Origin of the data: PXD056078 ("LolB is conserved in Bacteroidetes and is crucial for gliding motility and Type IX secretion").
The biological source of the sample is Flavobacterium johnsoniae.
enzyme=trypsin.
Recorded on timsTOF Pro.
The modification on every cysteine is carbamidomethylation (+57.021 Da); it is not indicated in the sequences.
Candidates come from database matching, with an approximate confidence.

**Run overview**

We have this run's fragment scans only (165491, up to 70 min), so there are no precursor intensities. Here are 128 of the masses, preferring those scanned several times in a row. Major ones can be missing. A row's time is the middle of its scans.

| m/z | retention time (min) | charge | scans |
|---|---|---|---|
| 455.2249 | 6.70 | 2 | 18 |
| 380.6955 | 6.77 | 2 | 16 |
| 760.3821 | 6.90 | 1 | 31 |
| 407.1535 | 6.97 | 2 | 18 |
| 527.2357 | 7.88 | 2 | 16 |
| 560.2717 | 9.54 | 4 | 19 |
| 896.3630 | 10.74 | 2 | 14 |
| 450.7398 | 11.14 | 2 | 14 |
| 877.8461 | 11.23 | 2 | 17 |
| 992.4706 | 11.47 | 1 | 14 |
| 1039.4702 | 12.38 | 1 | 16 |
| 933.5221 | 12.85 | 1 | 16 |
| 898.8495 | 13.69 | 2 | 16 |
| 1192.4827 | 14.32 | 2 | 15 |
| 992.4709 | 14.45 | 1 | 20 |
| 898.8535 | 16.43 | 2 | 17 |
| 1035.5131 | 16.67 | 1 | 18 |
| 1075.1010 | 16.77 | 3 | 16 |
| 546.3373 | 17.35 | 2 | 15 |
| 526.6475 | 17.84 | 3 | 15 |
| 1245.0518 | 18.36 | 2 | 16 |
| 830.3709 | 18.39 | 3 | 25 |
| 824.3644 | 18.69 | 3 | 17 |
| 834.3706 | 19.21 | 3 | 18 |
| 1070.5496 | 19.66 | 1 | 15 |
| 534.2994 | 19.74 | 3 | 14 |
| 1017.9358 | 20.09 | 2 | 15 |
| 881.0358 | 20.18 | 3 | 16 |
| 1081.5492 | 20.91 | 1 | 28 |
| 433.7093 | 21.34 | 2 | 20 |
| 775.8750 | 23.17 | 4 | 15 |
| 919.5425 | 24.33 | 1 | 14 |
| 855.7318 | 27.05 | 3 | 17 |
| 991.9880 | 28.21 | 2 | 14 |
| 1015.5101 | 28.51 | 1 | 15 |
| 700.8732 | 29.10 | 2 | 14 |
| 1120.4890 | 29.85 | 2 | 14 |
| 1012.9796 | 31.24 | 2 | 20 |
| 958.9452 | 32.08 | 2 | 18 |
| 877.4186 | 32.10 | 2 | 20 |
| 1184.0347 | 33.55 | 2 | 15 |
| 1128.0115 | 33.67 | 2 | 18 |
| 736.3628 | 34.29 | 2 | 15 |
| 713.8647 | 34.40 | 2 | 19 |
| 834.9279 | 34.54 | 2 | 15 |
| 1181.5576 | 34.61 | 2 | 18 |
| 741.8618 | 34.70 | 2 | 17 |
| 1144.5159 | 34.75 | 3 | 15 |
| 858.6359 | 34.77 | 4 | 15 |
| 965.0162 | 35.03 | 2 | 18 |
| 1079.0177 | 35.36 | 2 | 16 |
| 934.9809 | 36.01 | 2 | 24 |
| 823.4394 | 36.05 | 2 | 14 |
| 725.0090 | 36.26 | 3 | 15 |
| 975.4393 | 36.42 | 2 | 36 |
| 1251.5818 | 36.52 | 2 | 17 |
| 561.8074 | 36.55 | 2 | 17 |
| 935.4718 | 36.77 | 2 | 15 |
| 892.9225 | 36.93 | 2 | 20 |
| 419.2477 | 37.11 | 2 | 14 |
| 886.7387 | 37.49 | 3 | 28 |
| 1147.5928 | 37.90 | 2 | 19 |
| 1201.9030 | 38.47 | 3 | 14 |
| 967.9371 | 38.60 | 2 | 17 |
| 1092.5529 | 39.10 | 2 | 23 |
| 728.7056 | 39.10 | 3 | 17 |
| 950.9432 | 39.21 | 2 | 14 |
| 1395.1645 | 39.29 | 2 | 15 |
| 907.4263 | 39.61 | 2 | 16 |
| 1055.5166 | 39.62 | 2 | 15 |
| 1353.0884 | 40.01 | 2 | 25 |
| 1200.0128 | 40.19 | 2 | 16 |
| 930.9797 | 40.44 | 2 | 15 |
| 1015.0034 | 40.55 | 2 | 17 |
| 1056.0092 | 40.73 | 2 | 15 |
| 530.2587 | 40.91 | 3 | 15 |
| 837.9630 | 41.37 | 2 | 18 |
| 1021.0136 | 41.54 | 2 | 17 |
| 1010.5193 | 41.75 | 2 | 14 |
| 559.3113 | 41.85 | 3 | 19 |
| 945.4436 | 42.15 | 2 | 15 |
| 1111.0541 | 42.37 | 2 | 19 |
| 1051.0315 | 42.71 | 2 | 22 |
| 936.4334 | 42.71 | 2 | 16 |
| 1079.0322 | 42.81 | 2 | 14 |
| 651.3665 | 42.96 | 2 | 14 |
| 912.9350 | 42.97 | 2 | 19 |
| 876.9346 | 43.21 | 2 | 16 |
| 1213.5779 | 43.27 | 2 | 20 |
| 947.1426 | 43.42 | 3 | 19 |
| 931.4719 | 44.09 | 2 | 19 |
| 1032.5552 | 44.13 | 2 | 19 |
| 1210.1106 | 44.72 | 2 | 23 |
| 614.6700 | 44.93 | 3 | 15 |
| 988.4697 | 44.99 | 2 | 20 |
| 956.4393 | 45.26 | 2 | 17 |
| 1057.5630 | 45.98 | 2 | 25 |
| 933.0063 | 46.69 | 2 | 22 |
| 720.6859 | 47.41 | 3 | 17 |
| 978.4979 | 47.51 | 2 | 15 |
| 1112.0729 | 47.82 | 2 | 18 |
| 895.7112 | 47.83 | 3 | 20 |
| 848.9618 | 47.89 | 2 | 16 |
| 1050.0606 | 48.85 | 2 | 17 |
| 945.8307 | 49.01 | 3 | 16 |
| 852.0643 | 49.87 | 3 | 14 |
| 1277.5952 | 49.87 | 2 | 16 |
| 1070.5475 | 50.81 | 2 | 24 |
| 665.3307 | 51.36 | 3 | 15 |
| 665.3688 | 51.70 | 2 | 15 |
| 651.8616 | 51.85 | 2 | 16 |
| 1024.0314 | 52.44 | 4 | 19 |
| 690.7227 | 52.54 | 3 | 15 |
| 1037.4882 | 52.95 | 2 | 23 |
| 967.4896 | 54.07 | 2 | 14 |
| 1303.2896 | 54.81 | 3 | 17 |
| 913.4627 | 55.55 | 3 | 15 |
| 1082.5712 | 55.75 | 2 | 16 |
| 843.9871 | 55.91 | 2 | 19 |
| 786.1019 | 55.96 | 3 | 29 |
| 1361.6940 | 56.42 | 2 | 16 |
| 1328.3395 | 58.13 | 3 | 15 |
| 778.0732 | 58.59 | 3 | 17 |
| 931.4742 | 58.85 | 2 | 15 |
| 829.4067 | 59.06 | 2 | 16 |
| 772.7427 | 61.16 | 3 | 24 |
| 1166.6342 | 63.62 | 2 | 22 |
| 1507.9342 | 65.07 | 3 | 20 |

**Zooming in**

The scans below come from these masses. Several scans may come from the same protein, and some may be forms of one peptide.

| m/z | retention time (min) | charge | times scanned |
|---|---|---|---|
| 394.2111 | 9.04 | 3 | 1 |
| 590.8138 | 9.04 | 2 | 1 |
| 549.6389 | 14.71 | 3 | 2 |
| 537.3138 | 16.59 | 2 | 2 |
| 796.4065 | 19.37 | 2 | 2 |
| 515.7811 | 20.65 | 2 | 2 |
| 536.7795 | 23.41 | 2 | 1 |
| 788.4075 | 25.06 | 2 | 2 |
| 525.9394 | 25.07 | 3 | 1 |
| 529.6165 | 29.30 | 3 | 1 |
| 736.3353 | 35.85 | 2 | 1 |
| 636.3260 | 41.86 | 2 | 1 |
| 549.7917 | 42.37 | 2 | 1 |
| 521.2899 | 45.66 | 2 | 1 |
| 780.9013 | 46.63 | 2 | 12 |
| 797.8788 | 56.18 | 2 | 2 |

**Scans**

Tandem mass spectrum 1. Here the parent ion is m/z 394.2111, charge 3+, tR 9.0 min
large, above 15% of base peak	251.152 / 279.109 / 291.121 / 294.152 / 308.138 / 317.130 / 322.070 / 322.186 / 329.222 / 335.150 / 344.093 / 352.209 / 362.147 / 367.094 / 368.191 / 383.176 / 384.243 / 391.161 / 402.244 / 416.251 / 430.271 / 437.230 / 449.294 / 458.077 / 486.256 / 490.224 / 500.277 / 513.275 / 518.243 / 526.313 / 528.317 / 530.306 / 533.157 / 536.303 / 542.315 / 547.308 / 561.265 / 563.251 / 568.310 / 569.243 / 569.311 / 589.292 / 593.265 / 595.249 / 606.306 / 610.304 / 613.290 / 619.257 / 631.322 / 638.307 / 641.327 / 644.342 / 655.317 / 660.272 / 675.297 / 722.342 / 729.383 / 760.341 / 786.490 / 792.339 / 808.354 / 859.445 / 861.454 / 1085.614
Fragment matches:
| m/z | ion |
|---|---|
| 322.186 | b3 |
| 402.244 | y3 |
| 513.275 | y4-NH3 |
| 530.306 | y4 |
| 644.342 | y5 |
| 859.445 | y7 |
Matches:
  AIHNTNQNLR	very likely
Source protein: Transcription factor jumonji, jmjC domain protein (Fjoh_0802, A5FLT2)

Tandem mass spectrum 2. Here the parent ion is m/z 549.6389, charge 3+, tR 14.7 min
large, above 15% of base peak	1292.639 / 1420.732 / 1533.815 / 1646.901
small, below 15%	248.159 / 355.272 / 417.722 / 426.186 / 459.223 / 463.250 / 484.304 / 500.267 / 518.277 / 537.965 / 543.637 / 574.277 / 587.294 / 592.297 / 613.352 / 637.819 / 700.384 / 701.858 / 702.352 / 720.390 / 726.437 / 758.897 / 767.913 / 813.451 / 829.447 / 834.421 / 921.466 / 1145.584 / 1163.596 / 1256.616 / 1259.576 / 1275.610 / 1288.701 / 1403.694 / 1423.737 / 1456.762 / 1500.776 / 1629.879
Fragment matches:
| m/z | ion |
|---|---|
| 248.159 | y2 |
| 355.272 | b3 |
| 417.722 | y7²⁺ |
| 459.223 | internal SNKE |
| 463.250 | y4 |
| 484.304 | b4 |
| 543.637 | prec-H2O³⁺ |
| 574.277 | y5-H2O |
| 592.297 | y5 |
| 613.352 | b5 |
| 637.819 | y11-H2O²⁺ |
| 700.384 | b12²⁺ |
| 701.858 | y12-H2O²⁺ |
| 702.352 | y12-NH3²⁺ |
| 720.390 | y6 |
| 726.437 | b6 |
| 758.897 | y13-NH3²⁺ |
| 834.421 | y7 |
| 921.466 | y8 |
| 1145.584 | y10-H2O |
| 1163.596 | y10 |
| 1275.610 | y11-NH3 |
| 1292.639 | y11 |
| 1403.694 | y12-NH3 |
| 1420.732 | y12 |
| 1500.776 | b13 |
| 1533.815 | y13 |
| 1646.901 | prec |
Matches:
  LLKEELSNKESQTK	near certain
Source protein: ATP synthase subunit b (atpF, A5FL32)

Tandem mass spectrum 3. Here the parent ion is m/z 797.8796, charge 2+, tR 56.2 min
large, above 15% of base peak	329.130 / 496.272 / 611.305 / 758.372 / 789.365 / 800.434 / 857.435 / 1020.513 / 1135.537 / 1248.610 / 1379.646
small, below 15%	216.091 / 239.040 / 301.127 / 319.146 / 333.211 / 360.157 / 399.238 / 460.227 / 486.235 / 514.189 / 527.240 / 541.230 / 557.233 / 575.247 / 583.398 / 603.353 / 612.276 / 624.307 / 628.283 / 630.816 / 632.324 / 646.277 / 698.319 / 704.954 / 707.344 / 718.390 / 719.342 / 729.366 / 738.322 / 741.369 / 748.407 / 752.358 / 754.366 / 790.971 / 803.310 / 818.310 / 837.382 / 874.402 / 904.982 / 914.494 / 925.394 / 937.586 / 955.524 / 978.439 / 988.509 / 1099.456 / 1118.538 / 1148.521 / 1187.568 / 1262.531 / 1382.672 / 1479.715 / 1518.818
Fragment matches:
| m/z | ion |
|---|---|
| 319.146 | a3 |
| 329.130 | b3-H2O |
| 333.211 | y3 |
| 360.157 | internal MLD |
| 460.227 | b4 |
| 496.272 | y4 |
| 557.233 | b5-H2O |
| 575.247 | b5 |
| 611.305 | y5 |
| 738.322 | b6 |
| 758.372 | y6 |
| 789.365 | prec-NH3²⁺ |
| 837.382 | b7 |
| 857.435 | y7 |
| 1020.513 | y8 |
| 1099.456 | b9 |
| 1135.537 | y9 |
| 1248.610 | y10 |
| 1262.531 | b10 |
| 1379.646 | y11 |
Matches:
  NTMLDYVFDYVSK	near certain
Source protein: N-acetyltransferase domain-containing protein (Fjoh_3181, A5FF19)

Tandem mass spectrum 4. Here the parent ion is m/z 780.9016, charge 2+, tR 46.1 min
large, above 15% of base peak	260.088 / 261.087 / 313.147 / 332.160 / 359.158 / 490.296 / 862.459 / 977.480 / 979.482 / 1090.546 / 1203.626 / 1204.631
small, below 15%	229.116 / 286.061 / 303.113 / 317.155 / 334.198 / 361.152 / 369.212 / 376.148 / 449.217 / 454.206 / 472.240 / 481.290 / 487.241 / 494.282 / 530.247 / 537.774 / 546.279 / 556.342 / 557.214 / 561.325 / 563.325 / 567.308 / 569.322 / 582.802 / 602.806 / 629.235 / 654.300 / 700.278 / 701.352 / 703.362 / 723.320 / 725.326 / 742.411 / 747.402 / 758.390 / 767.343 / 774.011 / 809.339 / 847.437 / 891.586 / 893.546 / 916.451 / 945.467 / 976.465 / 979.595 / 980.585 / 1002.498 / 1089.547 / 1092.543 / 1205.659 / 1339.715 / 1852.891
Fragment matches: no assignments
Matches: unassigned

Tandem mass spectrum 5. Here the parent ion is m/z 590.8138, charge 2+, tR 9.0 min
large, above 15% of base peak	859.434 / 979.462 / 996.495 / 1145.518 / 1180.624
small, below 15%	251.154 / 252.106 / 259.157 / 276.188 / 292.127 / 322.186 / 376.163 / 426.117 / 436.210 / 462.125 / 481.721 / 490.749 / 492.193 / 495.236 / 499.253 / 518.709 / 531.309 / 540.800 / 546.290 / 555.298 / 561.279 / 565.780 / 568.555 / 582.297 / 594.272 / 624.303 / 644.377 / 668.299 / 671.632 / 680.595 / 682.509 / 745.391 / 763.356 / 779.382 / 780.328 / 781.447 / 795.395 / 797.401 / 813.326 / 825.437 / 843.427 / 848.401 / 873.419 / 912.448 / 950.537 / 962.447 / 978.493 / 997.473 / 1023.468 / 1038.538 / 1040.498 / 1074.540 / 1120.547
Fragment matches:
| m/z | ion |
|---|---|
| 252.106 | internal HN |
| 322.186 | b3 |
| 495.236 | b9-NH3²⁺ |
| 546.290 | y9-H2O²⁺ |
| 555.298 | y9²⁺ |
| 582.297 | prec-NH3²⁺ |
| 745.391 | y6 |
| 779.382 | b7 |
| 859.434 | y7 |
| 978.493 | y8-H2O |
| 979.462 | y8-NH3 |
| 996.495 | y8 |
Matches:
  AIHNTNQNLR	near certain
Source protein: Transcription factor jumonji, jmjC domain protein (Fjoh_0802, A5FLT2)

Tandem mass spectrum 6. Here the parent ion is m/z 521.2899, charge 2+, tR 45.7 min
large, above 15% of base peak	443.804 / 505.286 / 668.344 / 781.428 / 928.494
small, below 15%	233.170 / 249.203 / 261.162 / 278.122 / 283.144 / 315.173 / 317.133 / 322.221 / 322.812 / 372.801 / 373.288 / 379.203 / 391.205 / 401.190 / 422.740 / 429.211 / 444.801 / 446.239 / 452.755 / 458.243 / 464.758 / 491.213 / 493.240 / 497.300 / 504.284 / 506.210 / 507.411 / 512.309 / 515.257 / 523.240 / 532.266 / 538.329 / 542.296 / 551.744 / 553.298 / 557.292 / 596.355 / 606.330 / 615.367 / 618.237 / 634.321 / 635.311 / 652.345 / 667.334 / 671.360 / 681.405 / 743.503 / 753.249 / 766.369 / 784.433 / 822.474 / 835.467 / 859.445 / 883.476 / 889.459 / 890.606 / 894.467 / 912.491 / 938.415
Fragment matches:
| m/z | ion |
|---|---|
| 261.162 | b2 |
| 464.758 | y7²⁺ |
| 504.284 | internal LYNL |
| 505.286 | y4 |
| 634.321 | b5-NH3 |
| 668.344 | y5 |
| 781.428 | y6 |
| 928.494 | y7 |
Matches:
  IFLYNLMK	very likely
Source protein: Transcription factor jumonji, jmjC domain protein (Fjoh_0802, A5FLT2)

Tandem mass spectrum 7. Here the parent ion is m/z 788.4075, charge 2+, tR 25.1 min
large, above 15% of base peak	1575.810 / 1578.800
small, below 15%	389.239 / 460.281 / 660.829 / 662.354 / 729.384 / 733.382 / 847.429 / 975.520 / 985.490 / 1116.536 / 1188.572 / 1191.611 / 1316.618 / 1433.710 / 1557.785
Fragment matches:
| m/z | ion |
|---|---|
| 389.239 | y3 |
| 460.281 | y4 |
| 660.829 | y12²⁺ |
| 662.354 | y6 |
| 729.384 | b7 |
| 733.382 | y7 |
| 847.429 | y8 |
| 975.520 | y9 |
| 985.490 | b10 |
| 1116.536 | b11 |
| 1191.611 | y11 |
| 1316.618 | b13 |
| 1433.710 | y13 |
| 1575.810 | prec |
Matches:
  AAIESEKNAAMAELK	near certain
Source protein: ATP synthase subunit b (atpF, A5FL32)

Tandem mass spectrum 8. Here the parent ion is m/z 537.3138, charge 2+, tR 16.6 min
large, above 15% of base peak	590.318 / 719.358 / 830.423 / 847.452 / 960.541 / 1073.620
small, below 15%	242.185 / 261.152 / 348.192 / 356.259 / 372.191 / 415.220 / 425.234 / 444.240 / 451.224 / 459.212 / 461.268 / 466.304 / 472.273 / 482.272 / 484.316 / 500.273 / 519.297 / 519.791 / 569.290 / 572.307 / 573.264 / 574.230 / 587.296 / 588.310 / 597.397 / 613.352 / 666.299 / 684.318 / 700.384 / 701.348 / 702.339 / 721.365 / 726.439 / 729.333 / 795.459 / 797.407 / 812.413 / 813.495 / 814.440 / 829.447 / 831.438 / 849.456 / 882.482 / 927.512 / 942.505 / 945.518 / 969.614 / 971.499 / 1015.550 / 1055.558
Compared with scan 2, the neutral mass is about 573.28 Da lighter. Shared peaks include scan 2's b4, b5 and b6. Moved by the same mass: scan 2's b13 to 927.512 (b8 here), y8 to 348.192 (y3 here), y10 to 590.318 (y5 here), y11 to 719.358 (y6 here), y12 to 847.452 (y7 here).
Fragment matches:
| m/z | ion |
|---|---|
| 242.185 | internal LK |
| 261.152 | y2 |
| 348.192 | y3 |
| 415.220 | y7-H2O²⁺ |
| 444.240 | y4-NH3 |
| 459.212 | internal EELS |
| 461.268 | y4 |
| 466.304 | b4-H2O |
| 484.316 | b4 |
| 500.273 | internal LKEE |
| 572.307 | y5-H2O |
| 590.318 | y5 |
| 613.352 | b5 |
| 701.348 | y6-H2O |
| 702.339 | y6-NH3 |
| 719.358 | y6 |
| 726.439 | b6 |
| 795.459 | b7-H2O |
| 829.447 | y7-H2O |
| 830.423 | y7-NH3 |
| 847.452 | y7 |
| 927.512 | b8 |
| 960.541 | y8 |
| 1073.620 | prec |
Matches:
  LLKEELSNK	near certain
Source protein: ATP synthase subunit b (atpF, A5FL32)

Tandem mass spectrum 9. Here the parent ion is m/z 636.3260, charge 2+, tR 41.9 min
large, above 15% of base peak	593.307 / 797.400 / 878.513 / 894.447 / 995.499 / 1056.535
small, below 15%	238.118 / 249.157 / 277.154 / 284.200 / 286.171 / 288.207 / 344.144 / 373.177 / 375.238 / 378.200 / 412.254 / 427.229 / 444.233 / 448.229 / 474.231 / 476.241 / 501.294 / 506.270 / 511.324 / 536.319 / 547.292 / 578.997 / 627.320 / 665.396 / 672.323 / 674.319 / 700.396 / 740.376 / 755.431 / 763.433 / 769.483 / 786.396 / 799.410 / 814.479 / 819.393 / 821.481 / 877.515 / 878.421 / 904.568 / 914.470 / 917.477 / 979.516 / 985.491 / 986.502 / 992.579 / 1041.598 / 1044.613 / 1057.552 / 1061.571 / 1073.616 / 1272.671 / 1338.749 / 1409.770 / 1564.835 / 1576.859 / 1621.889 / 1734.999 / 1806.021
Fragment matches:
| m/z | ion |
|---|---|
| 249.157 | a2 |
| 277.154 | b2 |
| 288.207 | y2 |
| 375.238 | y3 |
| 378.200 | b3 |
| 506.270 | y4 |
| 593.307 | y5 |
| 627.320 | prec-H2O²⁺ |
| 740.376 | y6 |
| 797.400 | y7 |
| 894.447 | y8 |
| 995.499 | y9 |
Matches:
  YLTPGFSMSLR	near certain
Source protein: Transcription factor jumonji, jmjC domain protein (Fjoh_0802, A5FLT2)

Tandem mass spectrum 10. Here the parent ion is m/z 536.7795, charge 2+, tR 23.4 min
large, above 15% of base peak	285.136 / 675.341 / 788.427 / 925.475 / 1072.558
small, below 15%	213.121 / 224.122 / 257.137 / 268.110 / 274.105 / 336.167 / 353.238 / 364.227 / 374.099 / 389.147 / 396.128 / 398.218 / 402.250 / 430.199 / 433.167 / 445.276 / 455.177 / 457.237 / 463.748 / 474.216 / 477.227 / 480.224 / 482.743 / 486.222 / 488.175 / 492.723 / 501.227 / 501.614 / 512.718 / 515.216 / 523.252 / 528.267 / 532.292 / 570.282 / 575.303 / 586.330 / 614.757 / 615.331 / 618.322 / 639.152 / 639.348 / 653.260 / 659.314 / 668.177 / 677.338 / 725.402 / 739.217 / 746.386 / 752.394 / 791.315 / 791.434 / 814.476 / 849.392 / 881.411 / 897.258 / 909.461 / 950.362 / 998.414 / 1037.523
Fragment matches:
| m/z | ion |
|---|---|
| 257.137 | a2 |
| 274.105 | internal GSE |
| 285.136 | b2 |
| 336.167 | b6²⁺ |
| 398.218 | b3 |
| 402.250 | y3 |
| 528.267 | prec-NH3²⁺ |
| 618.322 | y5 |
| 675.341 | y6 |
| 788.427 | y7 |
| 881.411 | b8-NH3 |
| 925.475 | y8 |
| 1072.558 | prec |
Matches:
  FHIGSENIR	near certain
Source protein: N-acetyltransferase domain-containing protein (Fjoh_3181, A5FF19)

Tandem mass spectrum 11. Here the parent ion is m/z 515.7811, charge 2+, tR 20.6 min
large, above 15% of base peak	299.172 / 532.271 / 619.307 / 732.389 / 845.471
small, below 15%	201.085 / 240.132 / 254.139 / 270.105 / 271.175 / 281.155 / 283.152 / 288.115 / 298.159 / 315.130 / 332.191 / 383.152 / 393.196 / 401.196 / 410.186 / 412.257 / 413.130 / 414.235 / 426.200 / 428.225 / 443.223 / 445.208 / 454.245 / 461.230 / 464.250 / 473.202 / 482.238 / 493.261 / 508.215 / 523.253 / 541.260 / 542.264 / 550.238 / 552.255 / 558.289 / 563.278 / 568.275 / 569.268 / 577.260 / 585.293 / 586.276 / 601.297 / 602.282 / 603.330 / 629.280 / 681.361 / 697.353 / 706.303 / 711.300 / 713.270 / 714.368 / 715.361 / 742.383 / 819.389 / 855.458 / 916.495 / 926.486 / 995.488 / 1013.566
Fragment matches:
| m/z | ion |
|---|---|
| 201.085 | internal AE |
| 271.175 | a3 |
| 299.172 | b3 |
| 315.130 | internal AEN |
| 332.191 | y3 |
| 412.257 | b4 |
| 414.235 | y8-H2O²⁺ |
| 443.223 | y4-H2O |
| 461.230 | y4 |
| 532.271 | y5 |
| 601.297 | y6-H2O |
| 602.282 | y6-NH3 |
| 619.307 | y6 |
| 681.361 | b7-H2O |
| 714.368 | y7-H2O |
| 715.361 | y7-NH3 |
| 732.389 | y7 |
| 845.471 | y8 |
| 916.495 | y9 |
Matches:
  NALLSAENAK	near certain
Source protein: ATP synthase subunit b (atpF, A5FL32)

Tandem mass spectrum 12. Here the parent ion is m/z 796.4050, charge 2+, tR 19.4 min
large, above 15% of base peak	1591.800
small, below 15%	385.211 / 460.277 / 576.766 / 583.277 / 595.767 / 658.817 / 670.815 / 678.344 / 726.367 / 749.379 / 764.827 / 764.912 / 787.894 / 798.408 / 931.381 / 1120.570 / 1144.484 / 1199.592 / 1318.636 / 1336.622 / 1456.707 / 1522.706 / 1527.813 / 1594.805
Relative to scan 7, the neutral mass is about 15.99 Da heavier. The peaks in common include that scan's y4. Shifted by that mass: scan 7's y6 to 678.344, y7 to 749.379.
Fragment matches:
| m/z | ion |
|---|---|
| 385.211 | b4 |
| 460.277 | y4 |
| 583.277 | b6-H2O |
| 678.344 | y6 |
| 749.379 | y7 |
| 787.894 | prec-NH3²⁺ |
| 1120.570 | y10 |
| 1318.636 | y12-H2O |
| 1336.622 | y12 |
| 1591.800 | prec |
Matches:
  AAIESEKNAAM[Oxidation]AELK	very likely
Source protein: ATP synthase subunit b (atpF, A5FL32)

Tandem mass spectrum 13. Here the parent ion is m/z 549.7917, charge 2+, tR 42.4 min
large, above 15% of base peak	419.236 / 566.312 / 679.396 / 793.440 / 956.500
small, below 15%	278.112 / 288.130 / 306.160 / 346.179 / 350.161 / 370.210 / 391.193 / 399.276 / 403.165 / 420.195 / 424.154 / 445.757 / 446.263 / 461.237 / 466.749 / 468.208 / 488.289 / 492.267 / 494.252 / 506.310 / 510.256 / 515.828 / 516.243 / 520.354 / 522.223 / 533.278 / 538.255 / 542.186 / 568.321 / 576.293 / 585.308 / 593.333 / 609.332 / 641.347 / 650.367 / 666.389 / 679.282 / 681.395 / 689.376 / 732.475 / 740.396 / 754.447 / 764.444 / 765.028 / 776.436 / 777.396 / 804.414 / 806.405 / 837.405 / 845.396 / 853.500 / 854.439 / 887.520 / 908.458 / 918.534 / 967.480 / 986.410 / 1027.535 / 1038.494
Fragment matches:
| m/z | ion |
|---|---|
| 278.112 | internal YN |
| 288.130 | b3-H2O |
| 306.160 | y2 |
| 403.165 | b4-NH3 |
| 419.236 | y3 |
| 420.195 | b4 |
| 488.289 | internal NIFI |
| 516.243 | b5-NH3 |
| 533.278 | b5 |
| 566.312 | y4 |
| 679.396 | y5 |
| 793.440 | b7 |
| 956.500 | y7 |
| 1027.535 | y8 |
Matches:
  AAYNIFIMR	near certain
Source protein: Transcription factor jumonji, jmjC domain protein (Fjoh_0802, A5FLT2)

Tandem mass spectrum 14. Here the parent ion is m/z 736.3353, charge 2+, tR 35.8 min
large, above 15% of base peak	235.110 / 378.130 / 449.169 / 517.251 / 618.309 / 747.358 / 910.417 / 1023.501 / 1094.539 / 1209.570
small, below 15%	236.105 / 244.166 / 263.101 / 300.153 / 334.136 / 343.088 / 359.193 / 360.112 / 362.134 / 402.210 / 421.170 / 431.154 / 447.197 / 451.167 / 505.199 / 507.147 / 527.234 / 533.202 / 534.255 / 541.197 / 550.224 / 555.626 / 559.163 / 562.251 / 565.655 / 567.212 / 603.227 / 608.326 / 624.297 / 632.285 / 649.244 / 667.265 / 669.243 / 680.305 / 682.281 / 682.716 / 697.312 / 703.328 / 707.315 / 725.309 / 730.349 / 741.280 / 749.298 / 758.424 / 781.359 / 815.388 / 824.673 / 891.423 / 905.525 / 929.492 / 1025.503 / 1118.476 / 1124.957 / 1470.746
Fragment matches:
| m/z | ion |
|---|---|
| 235.110 | a2 |
| 244.166 | y2 |
| 263.101 | b2 |
| 359.193 | y3 |
| 378.130 | b3 |
| 421.170 | a4 |
| 431.154 | b4-H2O |
| 447.197 | y8-NH3²⁺ |
| 449.169 | b4 |
| 534.255 | a5 |
| 562.251 | b5 |
| 618.309 | y6 |
| 725.309 | b6 |
| 747.358 | y7 |
| 910.417 | y8 |
| 1023.501 | y9 |
| 1094.539 | y10 |
| 1209.570 | y11 |
Matches:
  DFDALYETASDPK	near certain
Source protein: N-acetyltransferase domain-containing protein (Fjoh_3181, A5FF19)

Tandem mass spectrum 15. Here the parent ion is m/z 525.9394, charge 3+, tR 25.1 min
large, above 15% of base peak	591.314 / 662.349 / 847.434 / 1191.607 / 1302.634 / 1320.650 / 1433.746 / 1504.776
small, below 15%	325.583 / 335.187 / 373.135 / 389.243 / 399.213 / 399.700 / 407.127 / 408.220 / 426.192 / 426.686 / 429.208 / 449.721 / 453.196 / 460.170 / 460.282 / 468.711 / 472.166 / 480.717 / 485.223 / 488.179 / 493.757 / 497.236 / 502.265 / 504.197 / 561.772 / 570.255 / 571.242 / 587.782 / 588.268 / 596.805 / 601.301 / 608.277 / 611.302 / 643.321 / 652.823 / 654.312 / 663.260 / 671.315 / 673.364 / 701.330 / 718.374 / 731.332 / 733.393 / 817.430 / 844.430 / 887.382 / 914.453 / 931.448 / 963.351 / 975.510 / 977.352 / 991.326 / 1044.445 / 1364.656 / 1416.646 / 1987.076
The same neutral mass as scan 7, at another charge and at about the same time. Shared peaks include scan 7's y3, y4, y6, y7, y8, y9 and y11.
Fragment matches:
| m/z | ion |
|---|---|
| 389.243 | y3 |
| 460.282 | y4 |
| 502.265 | y14³⁺ |
| 587.782 | y11-NH3²⁺ |
| 591.314 | y5 |
| 662.349 | y6 |
| 733.393 | y7 |
| 847.434 | y8 |
| 914.453 | b9 |
| 975.510 | y9 |
| 1191.607 | y11 |
| 1302.634 | y12-H2O |
| 1320.650 | y12 |
| 1433.746 | y13 |
| 1504.776 | y14 |
Matches:
  AAIESEKNAAMAELK	near certain
Source protein: ATP synthase subunit b (atpF, A5FL32)

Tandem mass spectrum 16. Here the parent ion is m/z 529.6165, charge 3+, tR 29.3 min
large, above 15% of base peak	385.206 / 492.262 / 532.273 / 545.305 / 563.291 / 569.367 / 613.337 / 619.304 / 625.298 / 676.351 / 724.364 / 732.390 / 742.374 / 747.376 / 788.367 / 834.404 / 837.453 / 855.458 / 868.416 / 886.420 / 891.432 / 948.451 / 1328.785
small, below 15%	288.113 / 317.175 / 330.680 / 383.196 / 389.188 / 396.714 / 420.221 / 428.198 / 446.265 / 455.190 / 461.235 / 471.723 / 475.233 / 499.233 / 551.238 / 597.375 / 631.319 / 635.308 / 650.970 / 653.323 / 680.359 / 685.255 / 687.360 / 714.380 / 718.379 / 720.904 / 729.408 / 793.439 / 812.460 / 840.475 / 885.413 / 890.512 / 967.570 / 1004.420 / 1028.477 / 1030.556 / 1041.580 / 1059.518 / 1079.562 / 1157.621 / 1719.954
Relative to scan 11, the neutral mass is about 556.28 Da heavier. Shared peaks include scan 11's y4, y5, y6 and y7. Moved by the same mass: scan 11's b3 to 855.458 (b8 here).
Fragment matches:
| m/z | ion |
|---|---|
| 461.235 | y4 |
| 532.273 | y5 |
| 619.304 | y6 |
| 653.323 | b6-H2O |
| 676.351 | b13-H2O²⁺ |
| 714.380 | y7-H2O |
| 724.364 | b7-H2O |
| 729.408 | y14²⁺ |
| 732.390 | y7 |
| 742.374 | b7 |
| 837.453 | b8-H2O |
| 855.458 | b8 |
| 1030.556 | y10 |
Matches:
  EEGIKNALLSAENAK	near certain
Source protein: ATP synthase subunit b (atpF, A5FL32)

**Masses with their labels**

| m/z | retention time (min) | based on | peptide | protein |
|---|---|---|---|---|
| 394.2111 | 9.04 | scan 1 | AIHNTNQNLR | Transcription factor jumonji, jmjC domain protein (A5FLT2) |
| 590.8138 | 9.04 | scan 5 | AIHNTNQNLR | Transcription factor jumonji, jmjC domain protein (A5FLT2) |
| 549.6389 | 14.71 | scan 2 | LLKEELSNKESQTK | atpF |
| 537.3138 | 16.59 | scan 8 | LLKEELSNK | atpF |
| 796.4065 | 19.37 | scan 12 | AAIESEKNAAM[Oxidation]AELK | atpF |
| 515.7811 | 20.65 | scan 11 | NALLSAENAK | atpF |
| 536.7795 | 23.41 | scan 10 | FHIGSENIR | N-acetyltransferase domain-containing protein (A5FF19) |
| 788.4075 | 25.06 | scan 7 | AAIESEKNAAMAELK | atpF |
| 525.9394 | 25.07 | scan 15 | AAIESEKNAAMAELK | atpF |
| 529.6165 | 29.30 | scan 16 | EEGIKNALLSAENAK | atpF |
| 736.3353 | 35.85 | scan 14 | DFDALYETASDPK | N-acetyltransferase domain-containing protein (A5FF19) |
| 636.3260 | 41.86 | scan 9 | YLTPGFSMSLR | Transcription factor jumonji, jmjC domain protein (A5FLT2) |
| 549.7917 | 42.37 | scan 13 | AAYNIFIMR | Transcription factor jumonji, jmjC domain protein (A5FLT2) |
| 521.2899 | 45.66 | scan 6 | IFLYNLMK | Transcription factor jumonji, jmjC domain protein (A5FLT2) |
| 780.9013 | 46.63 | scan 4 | unassigned | - |
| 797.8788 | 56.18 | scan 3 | NTMLDYVFDYVSK | N-acetyltransferase domain-containing protein (A5FF19) |

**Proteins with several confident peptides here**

- Scans 1, 5, 6, 9 and 13: 4 peptides of Transcription factor jumonji, jmjC domain protein (Fjoh_0802, A5FLT2). These scans cover residues 96-103, 224-234, 246-254 and 276-285 of its 288 residues.
- Scans 2, 7, 8, 11, 12, 15 and 16: 5 peptides of ATP synthase subunit b (atpF, A5FL32). These scans cover residues 43-57, 113-127 and 141-154 of its 166 residues.
- Scans 3, 10 and 14: 3 peptides of N-acetyltransferase domain-containing protein (Fjoh_3181, A5FF19). These scans cover residues 23-35, 113-125 and 128-136 of its 174 residues.